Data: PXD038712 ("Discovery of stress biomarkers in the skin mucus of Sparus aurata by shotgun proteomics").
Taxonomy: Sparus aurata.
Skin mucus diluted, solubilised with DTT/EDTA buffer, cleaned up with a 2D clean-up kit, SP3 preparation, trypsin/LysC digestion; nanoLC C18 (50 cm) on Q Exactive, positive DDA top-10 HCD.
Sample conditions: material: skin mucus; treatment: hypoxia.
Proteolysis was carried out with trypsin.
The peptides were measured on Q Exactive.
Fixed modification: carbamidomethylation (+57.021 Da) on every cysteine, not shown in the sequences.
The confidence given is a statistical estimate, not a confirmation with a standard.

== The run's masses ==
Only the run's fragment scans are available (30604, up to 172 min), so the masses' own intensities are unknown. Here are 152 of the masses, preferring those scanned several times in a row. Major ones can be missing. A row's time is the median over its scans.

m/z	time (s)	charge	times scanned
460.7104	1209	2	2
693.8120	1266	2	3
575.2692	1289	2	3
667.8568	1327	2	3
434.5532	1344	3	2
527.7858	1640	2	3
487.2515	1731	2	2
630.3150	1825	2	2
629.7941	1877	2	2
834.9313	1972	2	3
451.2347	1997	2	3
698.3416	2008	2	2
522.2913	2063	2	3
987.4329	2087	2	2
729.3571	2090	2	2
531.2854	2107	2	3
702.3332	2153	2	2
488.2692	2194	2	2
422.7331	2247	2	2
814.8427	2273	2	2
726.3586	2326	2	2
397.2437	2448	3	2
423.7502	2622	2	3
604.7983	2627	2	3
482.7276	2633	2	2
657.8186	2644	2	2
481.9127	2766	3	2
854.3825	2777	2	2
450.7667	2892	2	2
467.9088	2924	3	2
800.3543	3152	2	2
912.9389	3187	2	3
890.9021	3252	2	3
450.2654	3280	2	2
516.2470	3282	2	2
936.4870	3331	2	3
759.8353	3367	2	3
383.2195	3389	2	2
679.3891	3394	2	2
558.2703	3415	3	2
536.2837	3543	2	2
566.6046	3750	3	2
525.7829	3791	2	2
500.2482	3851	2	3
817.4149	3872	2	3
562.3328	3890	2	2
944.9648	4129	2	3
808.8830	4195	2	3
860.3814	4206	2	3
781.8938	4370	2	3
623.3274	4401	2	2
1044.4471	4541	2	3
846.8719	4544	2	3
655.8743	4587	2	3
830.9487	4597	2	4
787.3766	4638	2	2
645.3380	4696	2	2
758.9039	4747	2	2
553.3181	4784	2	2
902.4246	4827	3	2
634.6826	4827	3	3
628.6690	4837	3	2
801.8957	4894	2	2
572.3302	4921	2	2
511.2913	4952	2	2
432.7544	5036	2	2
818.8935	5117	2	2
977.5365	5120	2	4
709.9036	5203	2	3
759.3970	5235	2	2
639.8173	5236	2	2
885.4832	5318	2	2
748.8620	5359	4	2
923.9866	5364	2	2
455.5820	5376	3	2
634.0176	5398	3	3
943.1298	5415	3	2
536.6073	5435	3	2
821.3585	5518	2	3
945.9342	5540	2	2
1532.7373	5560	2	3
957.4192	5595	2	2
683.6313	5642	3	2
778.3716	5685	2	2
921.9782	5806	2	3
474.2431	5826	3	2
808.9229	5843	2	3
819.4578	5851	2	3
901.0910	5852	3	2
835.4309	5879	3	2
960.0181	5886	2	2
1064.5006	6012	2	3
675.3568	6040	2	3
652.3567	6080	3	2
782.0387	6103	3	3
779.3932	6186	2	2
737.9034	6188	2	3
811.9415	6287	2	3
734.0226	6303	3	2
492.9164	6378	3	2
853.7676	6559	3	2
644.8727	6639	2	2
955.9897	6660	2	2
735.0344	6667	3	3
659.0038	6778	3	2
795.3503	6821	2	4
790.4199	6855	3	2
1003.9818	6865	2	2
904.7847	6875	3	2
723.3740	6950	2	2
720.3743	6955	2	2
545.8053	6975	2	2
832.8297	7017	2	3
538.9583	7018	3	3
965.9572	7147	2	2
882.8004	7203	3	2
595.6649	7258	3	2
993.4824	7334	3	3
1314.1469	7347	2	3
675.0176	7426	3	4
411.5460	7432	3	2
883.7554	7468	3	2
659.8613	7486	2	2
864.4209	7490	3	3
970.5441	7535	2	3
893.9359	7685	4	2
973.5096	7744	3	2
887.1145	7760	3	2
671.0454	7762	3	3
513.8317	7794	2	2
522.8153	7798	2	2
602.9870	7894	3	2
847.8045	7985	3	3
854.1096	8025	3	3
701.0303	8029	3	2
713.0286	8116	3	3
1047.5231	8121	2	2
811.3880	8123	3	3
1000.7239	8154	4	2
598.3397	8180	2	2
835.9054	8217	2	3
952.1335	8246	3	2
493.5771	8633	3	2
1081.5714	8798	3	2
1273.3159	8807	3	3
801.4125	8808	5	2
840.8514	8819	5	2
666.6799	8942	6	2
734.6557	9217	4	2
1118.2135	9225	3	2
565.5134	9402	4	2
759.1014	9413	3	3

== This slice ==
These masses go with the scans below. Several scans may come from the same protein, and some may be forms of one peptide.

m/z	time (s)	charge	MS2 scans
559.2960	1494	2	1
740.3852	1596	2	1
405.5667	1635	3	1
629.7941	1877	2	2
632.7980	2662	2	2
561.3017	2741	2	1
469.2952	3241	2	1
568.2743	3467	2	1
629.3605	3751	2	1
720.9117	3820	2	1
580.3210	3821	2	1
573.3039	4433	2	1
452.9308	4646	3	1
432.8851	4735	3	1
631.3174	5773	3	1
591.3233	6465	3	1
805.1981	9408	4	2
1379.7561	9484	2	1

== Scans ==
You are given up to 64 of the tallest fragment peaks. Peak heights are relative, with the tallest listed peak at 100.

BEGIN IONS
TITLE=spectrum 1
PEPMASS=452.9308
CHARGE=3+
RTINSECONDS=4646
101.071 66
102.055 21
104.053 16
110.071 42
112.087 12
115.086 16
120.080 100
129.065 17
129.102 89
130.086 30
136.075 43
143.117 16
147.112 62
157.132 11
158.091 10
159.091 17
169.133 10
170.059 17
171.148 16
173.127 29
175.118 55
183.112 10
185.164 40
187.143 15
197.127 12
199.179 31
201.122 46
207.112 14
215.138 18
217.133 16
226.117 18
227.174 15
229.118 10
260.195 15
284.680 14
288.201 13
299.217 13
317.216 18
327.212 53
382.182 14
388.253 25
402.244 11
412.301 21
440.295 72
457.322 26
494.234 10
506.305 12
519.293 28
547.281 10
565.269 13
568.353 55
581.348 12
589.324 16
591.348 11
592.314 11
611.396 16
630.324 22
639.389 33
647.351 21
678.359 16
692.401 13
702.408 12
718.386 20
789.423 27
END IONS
Marked peaks:
101.071: Q immonium
104.053: M immonium
112.087: R-NH3 immonium
129.102: y1-H2O
130.086: y1-NH3
147.112: y1
260.195: y2
284.680: b5++
299.217: a3
317.216: y3
327.212: b3
388.253: y4
412.301: a4
440.295: b4
519.293: y5
568.353: b5
611.396: a6
630.324: y6-NH3
639.389: b6
647.351: y6
718.386: y7
789.423: y8
First choice: RAVLQAAQMAGLK
Probability: 99%

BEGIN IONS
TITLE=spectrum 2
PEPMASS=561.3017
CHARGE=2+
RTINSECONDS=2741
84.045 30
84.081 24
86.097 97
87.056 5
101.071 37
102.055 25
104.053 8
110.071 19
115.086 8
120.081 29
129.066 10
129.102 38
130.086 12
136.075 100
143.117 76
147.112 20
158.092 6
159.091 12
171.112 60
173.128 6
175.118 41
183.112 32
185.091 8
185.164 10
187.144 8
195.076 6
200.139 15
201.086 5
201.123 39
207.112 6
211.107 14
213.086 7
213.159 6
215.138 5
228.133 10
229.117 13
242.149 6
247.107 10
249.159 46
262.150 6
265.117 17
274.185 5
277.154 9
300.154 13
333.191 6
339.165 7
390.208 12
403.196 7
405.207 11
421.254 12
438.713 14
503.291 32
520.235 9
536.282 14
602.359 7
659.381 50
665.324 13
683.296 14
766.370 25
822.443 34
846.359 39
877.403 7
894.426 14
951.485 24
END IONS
Marked peaks:
84.045: E-H2O immonium
86.097: L/I immonium
101.071: Q immonium
102.055: E immonium
136.075: Y immonium
143.117: a2
158.092: y1-NH3
171.112: b2
175.118: y1
185.164: internal VI-CO
201.123: internal VE-CO
211.107: internal VE-H2O
213.159: internal VI
229.117: internal VE
242.149: internal IQ
262.150: y2
300.154: b3
390.208: y3
503.291: y4
520.235: b5
602.359: y5
659.381: y6
822.443: y7
951.485: y8
First choice: AVEYGVIQSR
Probability: 99%

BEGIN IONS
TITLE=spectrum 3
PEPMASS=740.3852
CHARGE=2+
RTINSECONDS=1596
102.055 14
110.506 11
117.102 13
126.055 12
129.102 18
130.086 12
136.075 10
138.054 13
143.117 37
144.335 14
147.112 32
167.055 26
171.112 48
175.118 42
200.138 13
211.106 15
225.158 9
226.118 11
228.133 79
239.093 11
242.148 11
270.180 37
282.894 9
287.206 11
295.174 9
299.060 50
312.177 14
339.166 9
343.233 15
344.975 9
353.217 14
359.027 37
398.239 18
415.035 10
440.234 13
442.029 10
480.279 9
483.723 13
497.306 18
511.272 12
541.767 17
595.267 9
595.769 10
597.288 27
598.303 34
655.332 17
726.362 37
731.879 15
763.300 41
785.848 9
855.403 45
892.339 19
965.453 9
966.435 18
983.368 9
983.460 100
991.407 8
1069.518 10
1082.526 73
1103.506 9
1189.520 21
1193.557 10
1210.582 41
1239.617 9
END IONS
Marked peaks:
102.055: E immonium
143.117: a2
171.112: b2
175.118: y1
200.138: internal VQ-CO
228.133: internal VQ
270.180: b3
312.177: y2
398.239: b4
440.234: y3
480.279: b5-NH3
483.723: y8-NH3++
497.306: b5
511.272: y4
541.767: y9++
597.288: y10-NH3++
598.303: y5
655.332: y11++
726.362: y6
855.403: y7
965.453: y8-H2O
966.435: y8-NH3
983.460: y8
1082.526: y9
1193.557: y10-NH3
1210.582: y10
First choice: GIVQVQEQSAQHR
Probability: 99%

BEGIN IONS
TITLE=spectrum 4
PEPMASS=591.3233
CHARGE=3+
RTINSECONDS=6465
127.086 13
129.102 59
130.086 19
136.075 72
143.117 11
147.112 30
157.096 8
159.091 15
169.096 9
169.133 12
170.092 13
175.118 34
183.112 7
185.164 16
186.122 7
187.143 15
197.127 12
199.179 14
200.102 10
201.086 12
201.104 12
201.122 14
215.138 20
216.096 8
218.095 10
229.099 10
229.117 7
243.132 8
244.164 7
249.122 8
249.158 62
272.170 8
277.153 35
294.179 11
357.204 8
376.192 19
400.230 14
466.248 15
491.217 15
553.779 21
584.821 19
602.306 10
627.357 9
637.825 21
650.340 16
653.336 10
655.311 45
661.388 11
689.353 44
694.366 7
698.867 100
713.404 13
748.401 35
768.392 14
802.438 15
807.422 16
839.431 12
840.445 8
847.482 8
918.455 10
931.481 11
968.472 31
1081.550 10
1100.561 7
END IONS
Marked peaks:
136.075: Y immonium
175.118: y1
186.122: y3++
249.158: a2
272.170: y2
277.153: b2
357.204: y6++
466.248: y12+++
584.821: y10++
650.340: y11++
698.867: y12++
713.404: y6
748.401: y13++
First choice: YIVPMIQVDGERVPR
Probability: 99%
Likely interfering peptide: NRSPAEIAELVVDNSR (3+, m/z 590.64): y3 376.192, y4 491.217, b6 655.311, y6 689.353, b7 768.392, y7 802.438, b8 839.431, y8 931.481, b9 968.472, b10 1081.550

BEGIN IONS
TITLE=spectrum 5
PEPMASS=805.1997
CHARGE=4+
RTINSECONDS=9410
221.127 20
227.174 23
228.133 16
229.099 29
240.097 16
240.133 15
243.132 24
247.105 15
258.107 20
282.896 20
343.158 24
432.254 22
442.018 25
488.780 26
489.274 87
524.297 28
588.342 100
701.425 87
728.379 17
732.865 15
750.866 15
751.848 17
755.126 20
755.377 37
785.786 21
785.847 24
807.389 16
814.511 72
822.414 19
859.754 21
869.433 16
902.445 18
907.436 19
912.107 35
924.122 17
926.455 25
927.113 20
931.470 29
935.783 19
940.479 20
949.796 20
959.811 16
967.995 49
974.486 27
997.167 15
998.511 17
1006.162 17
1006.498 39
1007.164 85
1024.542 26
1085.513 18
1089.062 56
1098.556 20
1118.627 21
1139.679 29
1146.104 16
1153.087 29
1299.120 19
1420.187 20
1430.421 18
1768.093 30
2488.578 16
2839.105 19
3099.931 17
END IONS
Marked peaks:
343.158: internal VQD
432.254: y4
488.780: b9++
489.274: y5
524.297: b10++
588.342: y6
701.425: y7
814.511: y8
967.995: b18++
1024.542: b19++
1089.062: b20++
1118.627: b11
1153.087: b21++
First choice: VPRPVQDALAAAEMKLDEIEQVILVGGSIR
Probability: 90%

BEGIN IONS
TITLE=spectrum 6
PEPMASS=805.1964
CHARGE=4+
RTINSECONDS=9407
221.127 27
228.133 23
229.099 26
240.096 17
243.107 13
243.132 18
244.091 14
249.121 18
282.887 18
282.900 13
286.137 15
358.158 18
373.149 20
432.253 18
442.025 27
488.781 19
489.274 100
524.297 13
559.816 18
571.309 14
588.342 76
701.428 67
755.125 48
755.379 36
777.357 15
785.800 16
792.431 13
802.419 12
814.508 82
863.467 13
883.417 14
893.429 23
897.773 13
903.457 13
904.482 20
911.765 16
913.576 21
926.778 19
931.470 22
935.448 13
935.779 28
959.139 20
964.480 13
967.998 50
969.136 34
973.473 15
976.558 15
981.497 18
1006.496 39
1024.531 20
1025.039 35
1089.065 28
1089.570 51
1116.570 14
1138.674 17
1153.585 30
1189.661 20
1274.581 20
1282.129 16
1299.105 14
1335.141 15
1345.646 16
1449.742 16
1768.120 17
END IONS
The same precursor as scan 5 and at about the same time. Shared peaks include scan 5's b18++, b19++, b20++, y4, y5, y6, y7 and y8.
Marked peaks:
358.158: internal LDE
432.253: y4
488.781: b9++
489.274: y5
524.297: b10++
559.816: b11++
588.342: y6
701.428: y7
792.431: b7
814.508: y8
863.467: b8
913.576: y9
967.998: b18++
976.558: b9
1024.531: b19++
1025.039: b19++ 13C
1089.065: b20++
1089.570: b20++ 13C
1189.661: b12
1449.742: b14
First choice: VPRPVQDALAAAEMKLDEIEQVILVGGSIR
Probability: 99%

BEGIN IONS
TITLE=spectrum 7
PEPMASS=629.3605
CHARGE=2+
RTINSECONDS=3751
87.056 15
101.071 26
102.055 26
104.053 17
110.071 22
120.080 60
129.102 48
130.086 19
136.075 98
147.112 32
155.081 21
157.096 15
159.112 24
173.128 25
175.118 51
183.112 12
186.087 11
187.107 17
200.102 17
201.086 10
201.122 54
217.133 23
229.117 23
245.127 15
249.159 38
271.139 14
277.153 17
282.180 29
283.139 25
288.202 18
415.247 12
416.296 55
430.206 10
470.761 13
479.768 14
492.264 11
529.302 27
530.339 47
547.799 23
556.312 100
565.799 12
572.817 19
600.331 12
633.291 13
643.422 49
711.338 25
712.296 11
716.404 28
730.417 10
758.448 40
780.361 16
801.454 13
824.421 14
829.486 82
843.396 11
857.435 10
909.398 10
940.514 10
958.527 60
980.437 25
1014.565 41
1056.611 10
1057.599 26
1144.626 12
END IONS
Marked peaks:
102.055: E immonium
173.128: a2
175.118: y1
183.112: b2-H2O
201.122: b2
282.180: b3-H2O
415.247: y8++
416.296: y3
470.761: y9-H2O++
479.768: y9++
529.302: y10++
530.339: y5
572.817: y11++
643.422: y6
758.448: y7
829.486: y8
940.514: y9-H2O
958.527: y9
1057.599: y10
1144.626: y11
First choice: LSVEADIGGLKR
Probability: 99%
Likely interfering peptide: FPGQLNADLRK (2+, m/z 629.85): y1 147.112, b2 245.127, b4 430.206, y6 716.404, b8 843.396, y9 1014.565

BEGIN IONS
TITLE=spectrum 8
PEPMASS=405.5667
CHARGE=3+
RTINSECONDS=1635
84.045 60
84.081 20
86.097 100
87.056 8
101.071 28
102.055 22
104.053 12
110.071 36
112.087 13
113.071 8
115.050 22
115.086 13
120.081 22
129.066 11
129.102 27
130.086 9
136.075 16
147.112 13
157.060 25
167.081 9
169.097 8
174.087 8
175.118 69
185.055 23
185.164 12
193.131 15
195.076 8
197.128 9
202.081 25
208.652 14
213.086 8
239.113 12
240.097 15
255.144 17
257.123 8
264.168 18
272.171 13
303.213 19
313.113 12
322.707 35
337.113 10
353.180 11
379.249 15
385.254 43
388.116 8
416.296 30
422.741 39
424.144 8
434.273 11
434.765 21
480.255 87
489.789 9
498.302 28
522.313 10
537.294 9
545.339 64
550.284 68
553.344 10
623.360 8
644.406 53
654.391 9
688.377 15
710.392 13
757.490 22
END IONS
Marked peaks:
84.045: E-H2O immonium
84.081: K-NH3 immonium
86.097: L/I immonium
87.056: N immonium
101.071: Q immonium
102.055: E immonium
112.087: R-NH3 immonium
174.087: a2
175.118: y1
185.055: b2-NH3
202.081: b2
208.652: y3++
264.168: y4-H2O++
303.213: y2
313.113: b3-NH3
322.707: y5++
379.249: y6++
416.296: y3
434.273: y7-H2O++
434.765: y7-NH3++
498.302: y8-H2O++
545.339: y4
644.406: y5
757.490: y6
First choice: SNQQIVEIKR
Probability: 99%

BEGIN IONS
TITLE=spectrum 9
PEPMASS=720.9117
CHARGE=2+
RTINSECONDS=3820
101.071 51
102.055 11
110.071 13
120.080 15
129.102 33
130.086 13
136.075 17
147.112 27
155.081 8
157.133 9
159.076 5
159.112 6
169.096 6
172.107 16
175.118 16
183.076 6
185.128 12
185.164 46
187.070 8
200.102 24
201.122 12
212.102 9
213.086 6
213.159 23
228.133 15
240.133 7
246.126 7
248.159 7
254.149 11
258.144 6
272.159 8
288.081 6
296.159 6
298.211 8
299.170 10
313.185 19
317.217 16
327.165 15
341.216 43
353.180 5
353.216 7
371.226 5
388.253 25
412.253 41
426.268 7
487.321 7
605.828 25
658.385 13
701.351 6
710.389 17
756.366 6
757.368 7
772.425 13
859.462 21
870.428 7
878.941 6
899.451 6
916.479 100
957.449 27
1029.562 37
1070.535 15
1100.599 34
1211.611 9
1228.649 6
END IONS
Marked peaks:
101.071: Q immonium
129.102: y1-H2O
130.086: y1-NH3
147.112: y1
157.133: internal AL-CO
172.107: internal QA-CO
185.128: internal AL
185.164: a2
200.102: internal QA
213.159: b2
228.133: internal VQ
240.133: internal LGS-H2O
258.144: internal LGS
299.170: internal VQA
313.185: internal QAL
317.217: y3
341.216: b3
371.226: y4-NH3
388.253: y4
412.253: b4
487.321: y5
605.828: y13-H2O++
658.385: y7
772.425: y8
859.462: y9
899.451: y10-NH3
916.479: y10
1029.562: y11
1100.599: y12
1228.649: y13
First choice: LVQALGSNGNVAGIK
Probability: 99%

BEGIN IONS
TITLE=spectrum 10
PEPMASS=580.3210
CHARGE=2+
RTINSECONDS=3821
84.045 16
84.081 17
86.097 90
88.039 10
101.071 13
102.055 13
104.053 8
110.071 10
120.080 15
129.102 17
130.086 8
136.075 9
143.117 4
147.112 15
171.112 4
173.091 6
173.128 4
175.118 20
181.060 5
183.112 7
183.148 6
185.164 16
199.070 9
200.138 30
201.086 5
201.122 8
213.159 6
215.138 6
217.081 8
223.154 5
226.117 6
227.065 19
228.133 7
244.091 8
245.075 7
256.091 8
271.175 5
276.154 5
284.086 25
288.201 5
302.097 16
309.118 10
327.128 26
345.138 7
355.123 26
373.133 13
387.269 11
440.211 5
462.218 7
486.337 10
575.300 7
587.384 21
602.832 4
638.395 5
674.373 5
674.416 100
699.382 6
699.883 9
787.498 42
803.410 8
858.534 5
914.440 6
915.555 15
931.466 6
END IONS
Marked peaks:
84.045: E-H2O immonium
86.097: L/I immonium
88.039: D immonium
102.055: a1
173.128: internal IS-CO
175.118: y1
183.112: internal IS-H2O
185.164: internal VI-CO
201.122: internal IS
213.159: internal VI
217.081: a2
227.065: b2-H2O
244.091: internal DGA
245.075: b2
271.175: y2-NH3
284.086: b3-H2O
288.201: y2
302.097: b3
345.138: a4
355.123: b4-H2O
373.133: b4
387.269: y3
486.337: y4
587.384: y5
674.416: y6
787.498: y7
858.534: y8
915.555: y9
First choice: EDGAISTVVIR
Probability: 99%
Likely interfering peptide: NLQEVLGEEK (2+, m/z 579.81): y1 147.112, b2 228.133, y2 276.154, y4 462.218, y5 575.300, y6 674.373, y7 803.410, y8 931.466

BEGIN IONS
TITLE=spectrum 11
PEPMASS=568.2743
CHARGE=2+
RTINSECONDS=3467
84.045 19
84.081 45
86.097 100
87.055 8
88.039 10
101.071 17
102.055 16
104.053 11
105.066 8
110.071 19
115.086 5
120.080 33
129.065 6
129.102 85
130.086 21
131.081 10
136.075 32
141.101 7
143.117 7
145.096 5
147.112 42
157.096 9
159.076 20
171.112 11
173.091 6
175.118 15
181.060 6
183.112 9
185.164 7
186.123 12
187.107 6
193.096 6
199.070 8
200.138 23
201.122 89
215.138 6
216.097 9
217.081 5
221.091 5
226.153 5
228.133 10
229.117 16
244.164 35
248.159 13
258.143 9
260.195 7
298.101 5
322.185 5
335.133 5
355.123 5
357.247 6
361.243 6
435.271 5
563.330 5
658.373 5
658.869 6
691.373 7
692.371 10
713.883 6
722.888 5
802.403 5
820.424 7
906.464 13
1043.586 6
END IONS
Marked peaks:
84.045: E-H2O immonium
86.097: L/I immonium
88.039: D immonium
101.071: Q immonium
102.055: a1
120.080: F immonium
175.118: y1
217.081: a2
298.101: b3-H2O
322.185: y2
355.123: b4-H2O
435.271: y3
563.330: y4
692.371: y5
820.424: y7
First choice: EDAGAEQIFR
Probability: 99%

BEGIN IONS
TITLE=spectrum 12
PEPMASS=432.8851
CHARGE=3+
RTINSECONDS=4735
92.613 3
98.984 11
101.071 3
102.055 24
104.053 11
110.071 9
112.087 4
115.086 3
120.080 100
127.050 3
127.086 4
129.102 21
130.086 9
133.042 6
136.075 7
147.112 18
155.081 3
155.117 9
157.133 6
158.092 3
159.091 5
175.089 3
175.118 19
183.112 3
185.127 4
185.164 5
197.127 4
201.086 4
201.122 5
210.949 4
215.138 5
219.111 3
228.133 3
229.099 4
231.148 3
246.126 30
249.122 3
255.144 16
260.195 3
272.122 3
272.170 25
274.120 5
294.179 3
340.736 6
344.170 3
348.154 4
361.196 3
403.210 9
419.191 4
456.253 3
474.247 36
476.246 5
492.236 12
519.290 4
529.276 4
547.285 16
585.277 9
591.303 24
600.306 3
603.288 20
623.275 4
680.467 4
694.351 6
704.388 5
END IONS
Marked peaks:
102.055: E immonium
104.053: M immonium
112.087: R-NH3 immonium
120.080: F immonium
158.092: y1-NH3
175.118: y1
201.086: internal AE
219.111: internal FA
229.099: internal MP
255.144: y2-NH3
272.122: internal AEA
272.170: y2
348.154: internal FAE
403.210: y3
419.191: internal FAEA
474.247: y4
476.246: b4
519.290: a5
529.276: b5-H2O
547.285: b5
585.277: y5-H2O
603.288: y5
694.351: b6
First choice: KFAEAFEAMPR
Probability: 99%

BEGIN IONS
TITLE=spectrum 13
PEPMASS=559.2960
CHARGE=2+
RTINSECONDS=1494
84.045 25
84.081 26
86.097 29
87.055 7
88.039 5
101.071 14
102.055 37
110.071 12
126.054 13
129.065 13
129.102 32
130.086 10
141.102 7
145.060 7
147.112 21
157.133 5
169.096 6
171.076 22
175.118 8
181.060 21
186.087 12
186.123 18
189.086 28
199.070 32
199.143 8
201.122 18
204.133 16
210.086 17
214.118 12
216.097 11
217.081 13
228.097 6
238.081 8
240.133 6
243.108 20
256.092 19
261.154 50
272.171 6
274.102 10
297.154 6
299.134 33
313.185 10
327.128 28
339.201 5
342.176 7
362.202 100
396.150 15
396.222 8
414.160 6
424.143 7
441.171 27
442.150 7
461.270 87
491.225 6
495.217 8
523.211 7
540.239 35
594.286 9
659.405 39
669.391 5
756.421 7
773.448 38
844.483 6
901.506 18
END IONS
Marked peaks:
84.045: E-H2O immonium
84.081: K-NH3 immonium
87.055: N immonium
101.071: internal GA-CO
102.055: a1
129.065: internal GA
129.102: y1-H2O
130.086: y1-NH3
145.060: internal SG
147.112: y1
186.087: internal AN
186.123: y2-H2O
189.086: a2
199.070: b2-H2O
199.143: internal VV
201.122: internal VT
204.133: y2
214.118: internal NV
216.097: internal SGA
217.081: b2
243.108: internal GAN
256.092: b3-H2O
261.154: y3
274.102: b3
313.185: internal NVV
327.128: b4-H2O
342.176: internal GANV
362.202: y4
441.171: b5-H2O
442.150: b5-NH3
461.270: y5
540.239: b6-H2O
659.405: y7
756.421: y8-NH3
773.448: y8
844.483: y9
901.506: y10
First choice: ESGANVVVTGGK
Probability: 99%

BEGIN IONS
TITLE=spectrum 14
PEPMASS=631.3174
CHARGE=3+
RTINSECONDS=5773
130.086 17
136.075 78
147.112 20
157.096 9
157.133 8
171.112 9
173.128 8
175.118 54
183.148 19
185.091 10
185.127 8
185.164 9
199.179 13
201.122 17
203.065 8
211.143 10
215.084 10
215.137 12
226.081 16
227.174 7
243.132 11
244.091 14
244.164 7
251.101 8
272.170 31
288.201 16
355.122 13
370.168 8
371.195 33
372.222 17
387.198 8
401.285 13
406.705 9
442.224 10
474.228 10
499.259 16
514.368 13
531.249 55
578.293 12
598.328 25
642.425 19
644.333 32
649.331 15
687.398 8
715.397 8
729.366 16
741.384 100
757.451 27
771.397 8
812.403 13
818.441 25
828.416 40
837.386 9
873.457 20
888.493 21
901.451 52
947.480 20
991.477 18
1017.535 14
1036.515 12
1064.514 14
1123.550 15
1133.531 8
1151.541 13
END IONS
Marked peaks:
136.075: Y immonium
157.096: internal SP-CO
171.112: internal LG
175.118: y1
183.148: internal PL-CO
185.091: internal SP
211.143: internal PL
251.101: internal YS
370.168: y3-NH3
371.195: y7++
387.198: y3
406.705: b7-H2O++
442.224: b8-H2O++
474.228: y4
499.259: b4
531.249: y5
598.328: b5
644.333: y6
729.366: b6
741.384: y7
812.403: b7-H2O
828.416: y8
873.457: a8
901.451: b8
991.477: y9
1036.515: a9
1064.514: b9
1123.550: a10
1133.531: b10-H2O
1151.541: b10
First choice: DRNLVMTAYSPLGSPDR
Probability: 99%

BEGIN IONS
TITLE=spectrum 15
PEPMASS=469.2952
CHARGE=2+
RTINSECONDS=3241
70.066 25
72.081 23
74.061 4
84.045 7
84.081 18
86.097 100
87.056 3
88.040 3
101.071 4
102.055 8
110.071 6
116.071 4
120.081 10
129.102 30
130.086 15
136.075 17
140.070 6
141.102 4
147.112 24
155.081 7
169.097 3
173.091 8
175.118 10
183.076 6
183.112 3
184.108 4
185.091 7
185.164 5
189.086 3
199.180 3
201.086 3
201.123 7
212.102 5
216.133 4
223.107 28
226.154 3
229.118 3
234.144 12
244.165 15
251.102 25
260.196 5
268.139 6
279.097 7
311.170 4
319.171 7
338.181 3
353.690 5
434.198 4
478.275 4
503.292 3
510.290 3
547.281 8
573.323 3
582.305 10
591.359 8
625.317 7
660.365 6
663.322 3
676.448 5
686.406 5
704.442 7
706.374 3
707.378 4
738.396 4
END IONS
Marked peaks:
70.066: P immonium
84.045: a1
84.081: K-NH3 immonium
86.097: L/I immonium
101.071: Q immonium
129.102: y1-H2O
130.086: y1-NH3
147.112: y1
216.133: y2-H2O
234.144: y2
268.139: b2
478.275: b4
591.359: b5
676.448: a6
704.442: b6
First choice: [-17.0265]-QRPILLSK
Probability: 99%

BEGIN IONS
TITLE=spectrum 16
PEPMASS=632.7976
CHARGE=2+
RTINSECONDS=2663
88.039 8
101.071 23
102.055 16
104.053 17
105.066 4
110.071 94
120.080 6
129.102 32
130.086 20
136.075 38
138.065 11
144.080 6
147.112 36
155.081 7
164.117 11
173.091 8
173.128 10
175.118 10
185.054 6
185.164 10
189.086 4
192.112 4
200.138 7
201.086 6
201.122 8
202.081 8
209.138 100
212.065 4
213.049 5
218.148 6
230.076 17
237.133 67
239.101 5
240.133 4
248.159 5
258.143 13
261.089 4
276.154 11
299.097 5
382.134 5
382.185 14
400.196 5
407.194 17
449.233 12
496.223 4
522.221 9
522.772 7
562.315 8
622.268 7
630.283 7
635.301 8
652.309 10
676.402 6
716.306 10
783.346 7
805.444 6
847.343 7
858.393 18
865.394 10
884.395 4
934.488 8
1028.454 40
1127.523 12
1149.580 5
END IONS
Marked peaks:
88.039: D immonium
102.055: E immonium
104.053: M immonium
110.071: H immonium
129.102: y1-H2O
130.086: y1-NH3
136.075: Y immonium
147.112: y1
209.138: a2
237.133: b2
258.143: y2-H2O
261.089: internal ME
276.154: y2
382.185: b3-H2O
400.196: b3
407.194: y3
522.221: y4
630.283: b5
635.301: y5
858.393: b7
865.394: y7
1028.454: y8
1127.523: y9
First choice: HVYTELDMEK
Probability: 99%

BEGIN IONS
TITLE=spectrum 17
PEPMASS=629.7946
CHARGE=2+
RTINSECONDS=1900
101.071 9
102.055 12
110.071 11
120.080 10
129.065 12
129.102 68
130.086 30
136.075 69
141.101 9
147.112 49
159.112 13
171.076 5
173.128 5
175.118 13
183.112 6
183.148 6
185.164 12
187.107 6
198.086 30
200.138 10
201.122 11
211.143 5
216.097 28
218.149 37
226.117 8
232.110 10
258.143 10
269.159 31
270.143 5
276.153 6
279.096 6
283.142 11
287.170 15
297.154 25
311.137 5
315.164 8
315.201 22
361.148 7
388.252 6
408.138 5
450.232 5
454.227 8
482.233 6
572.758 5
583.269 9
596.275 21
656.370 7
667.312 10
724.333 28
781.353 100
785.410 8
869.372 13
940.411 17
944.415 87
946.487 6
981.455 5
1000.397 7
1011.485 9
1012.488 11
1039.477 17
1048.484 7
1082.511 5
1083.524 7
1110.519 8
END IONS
Marked peaks:
101.071: a2
129.065: b2
136.075: Y immonium
159.112: internal SV-CO
175.118: y1
187.107: internal SV
198.086: b3-H2O
216.097: b3
287.170: a4
297.154: b4-H2O
315.164: b4
482.233: y4
596.275: y6
667.312: y7
724.333: y8
781.353: y9
940.411: b11
944.415: y10
First choice: AGSVYGGAGGYGSR
Probability: 99%

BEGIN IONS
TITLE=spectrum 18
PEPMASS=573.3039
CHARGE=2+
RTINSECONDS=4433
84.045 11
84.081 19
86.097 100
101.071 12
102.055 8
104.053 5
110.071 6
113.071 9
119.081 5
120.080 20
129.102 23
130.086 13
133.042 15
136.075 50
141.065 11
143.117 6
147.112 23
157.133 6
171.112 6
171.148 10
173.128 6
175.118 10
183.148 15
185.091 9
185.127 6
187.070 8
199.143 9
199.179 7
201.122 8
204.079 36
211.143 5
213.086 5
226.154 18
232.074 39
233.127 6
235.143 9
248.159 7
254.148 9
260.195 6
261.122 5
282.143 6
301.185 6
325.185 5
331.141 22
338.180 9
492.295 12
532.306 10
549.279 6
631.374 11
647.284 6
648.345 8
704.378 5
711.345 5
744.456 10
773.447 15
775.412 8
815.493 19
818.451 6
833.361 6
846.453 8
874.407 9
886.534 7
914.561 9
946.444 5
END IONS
Marked peaks:
84.045: E-H2O immonium
84.081: K-NH3 immonium
86.097: L/I immonium
102.055: a1
129.102: y1-H2O
130.086: y1-NH3
147.112: y1
187.070: b2
260.195: y2
282.143: b3-H2O
704.378: y6
775.412: y7
846.453: y8
First choice: EGIAADELSLK
Probability: 99%

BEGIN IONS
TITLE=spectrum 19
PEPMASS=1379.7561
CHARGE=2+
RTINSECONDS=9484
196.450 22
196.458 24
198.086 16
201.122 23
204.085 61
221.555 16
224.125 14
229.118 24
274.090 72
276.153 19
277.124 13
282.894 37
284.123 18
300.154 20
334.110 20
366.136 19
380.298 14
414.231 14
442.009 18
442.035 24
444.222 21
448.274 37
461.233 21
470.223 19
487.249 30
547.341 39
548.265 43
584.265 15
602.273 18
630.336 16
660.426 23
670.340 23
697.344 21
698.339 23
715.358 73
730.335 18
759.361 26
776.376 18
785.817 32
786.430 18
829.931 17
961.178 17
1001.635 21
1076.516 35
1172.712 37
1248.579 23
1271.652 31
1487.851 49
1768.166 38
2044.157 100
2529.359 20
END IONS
Marked peaks:
201.122: a2
229.118: b2
300.154: b3
444.222: internal PAFQ
448.274: y4
470.223: b5-H2O
547.341: y5
584.265: b6-H2O
602.273: b6
660.426: y6
697.344: b7-H2O
698.339: b7-NH3
715.358: b7
1172.712: y11
1271.652: b12
1487.851: y14
2044.157: y19
First choice: DIATSNLPAFQLSDIATNLLIVTLSK
Probability: 90%

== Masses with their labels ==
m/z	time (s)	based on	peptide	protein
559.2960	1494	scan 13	ESGANVVVTGGK	CCT8
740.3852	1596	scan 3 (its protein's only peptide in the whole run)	GIVQVQEQSAQHR	TBC1D23 (rests on one peptide)
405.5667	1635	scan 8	SNQQIVEIKR	Annexin (A0A671XRZ8)
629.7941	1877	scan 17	AGSVYGGAGGYGSR	Keratin, type I cytoskeletal 13-like (A0A671WD09) (or a close relative)
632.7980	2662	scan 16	HVYTELDMEK	ubxn1
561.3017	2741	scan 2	AVEYGVIQSR	UNC45A
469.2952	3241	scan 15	[-17.0265]-QRPILLSK	HYOU1
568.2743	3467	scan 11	EDAGAEQIFR	UNC45A
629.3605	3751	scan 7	LSVEADIGGLKR	Keratin, type I cytoskeletal 13-like (A0A671WD09) (or a close relative)
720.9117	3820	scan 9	LVQALGSNGNVAGIK	LRPPRC
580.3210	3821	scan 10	EDGAISTVVIR	CCT8
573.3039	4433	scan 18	EGIAADELSLK	LRPPRC
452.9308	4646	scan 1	RAVLQAAQMAGLK	HYOU1
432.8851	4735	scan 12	KFAEAFEAMPR	CCT8
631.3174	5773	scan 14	DRNLVMTAYSPLGSPDR	AKR1A1
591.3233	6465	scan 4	YIVPMIQVDGERVPR	AKR1A1
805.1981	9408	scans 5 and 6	VPRPVQDALAAAEMKLDEIEQVILVGGSIR	HYOU1
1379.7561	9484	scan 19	DIATSNLPAFQLSDIATNLLIVTLSK	LRPPRC

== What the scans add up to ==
- Scans 1, 5, 6 and 15: 3 peptides of Hypoxia up-regulated protein 1 (HYOU1, A0A671VD86). These scans cover residues 179-191, 350-379 and 866-873 of its 989 residues.
- Scans 2 and 11: 2 peptides of Unc-45 myosin chaperone A (UNC45A, A0A671Y9B2). These scans cover residues 172-181 and 922-931 of its 942 residues.
- Scans 4 and 14: 2 peptides of alcohol dehydrogenase (NADP(+)) (AKR1A1, A0A671UXD9). These scans cover residues 236-252 and 332-346 of its 359 residues.
- Scans 7 and 17: 2 peptides of Keratin, type I cytoskeletal 13-like (LOC115575999, A0A671WD09). These scans cover residues 36-49 and 183-194 of its 444 residues.
- Scans 9, 18 and 19: 3 peptides of Leucine rich pentatricopeptide repeat containing (LRPPRC, A0A671YBL8). These scans cover residues 1135-1160, 1189-1203 and 1387-1397 of its 1439 residues.
- Scans 10, 12 and 13: 3 peptides of T-complex protein 1 subunit theta (CCT8, A0A671WRU4). These scans cover residues 285-296, 368-378 and 440-450 of its 557 residues.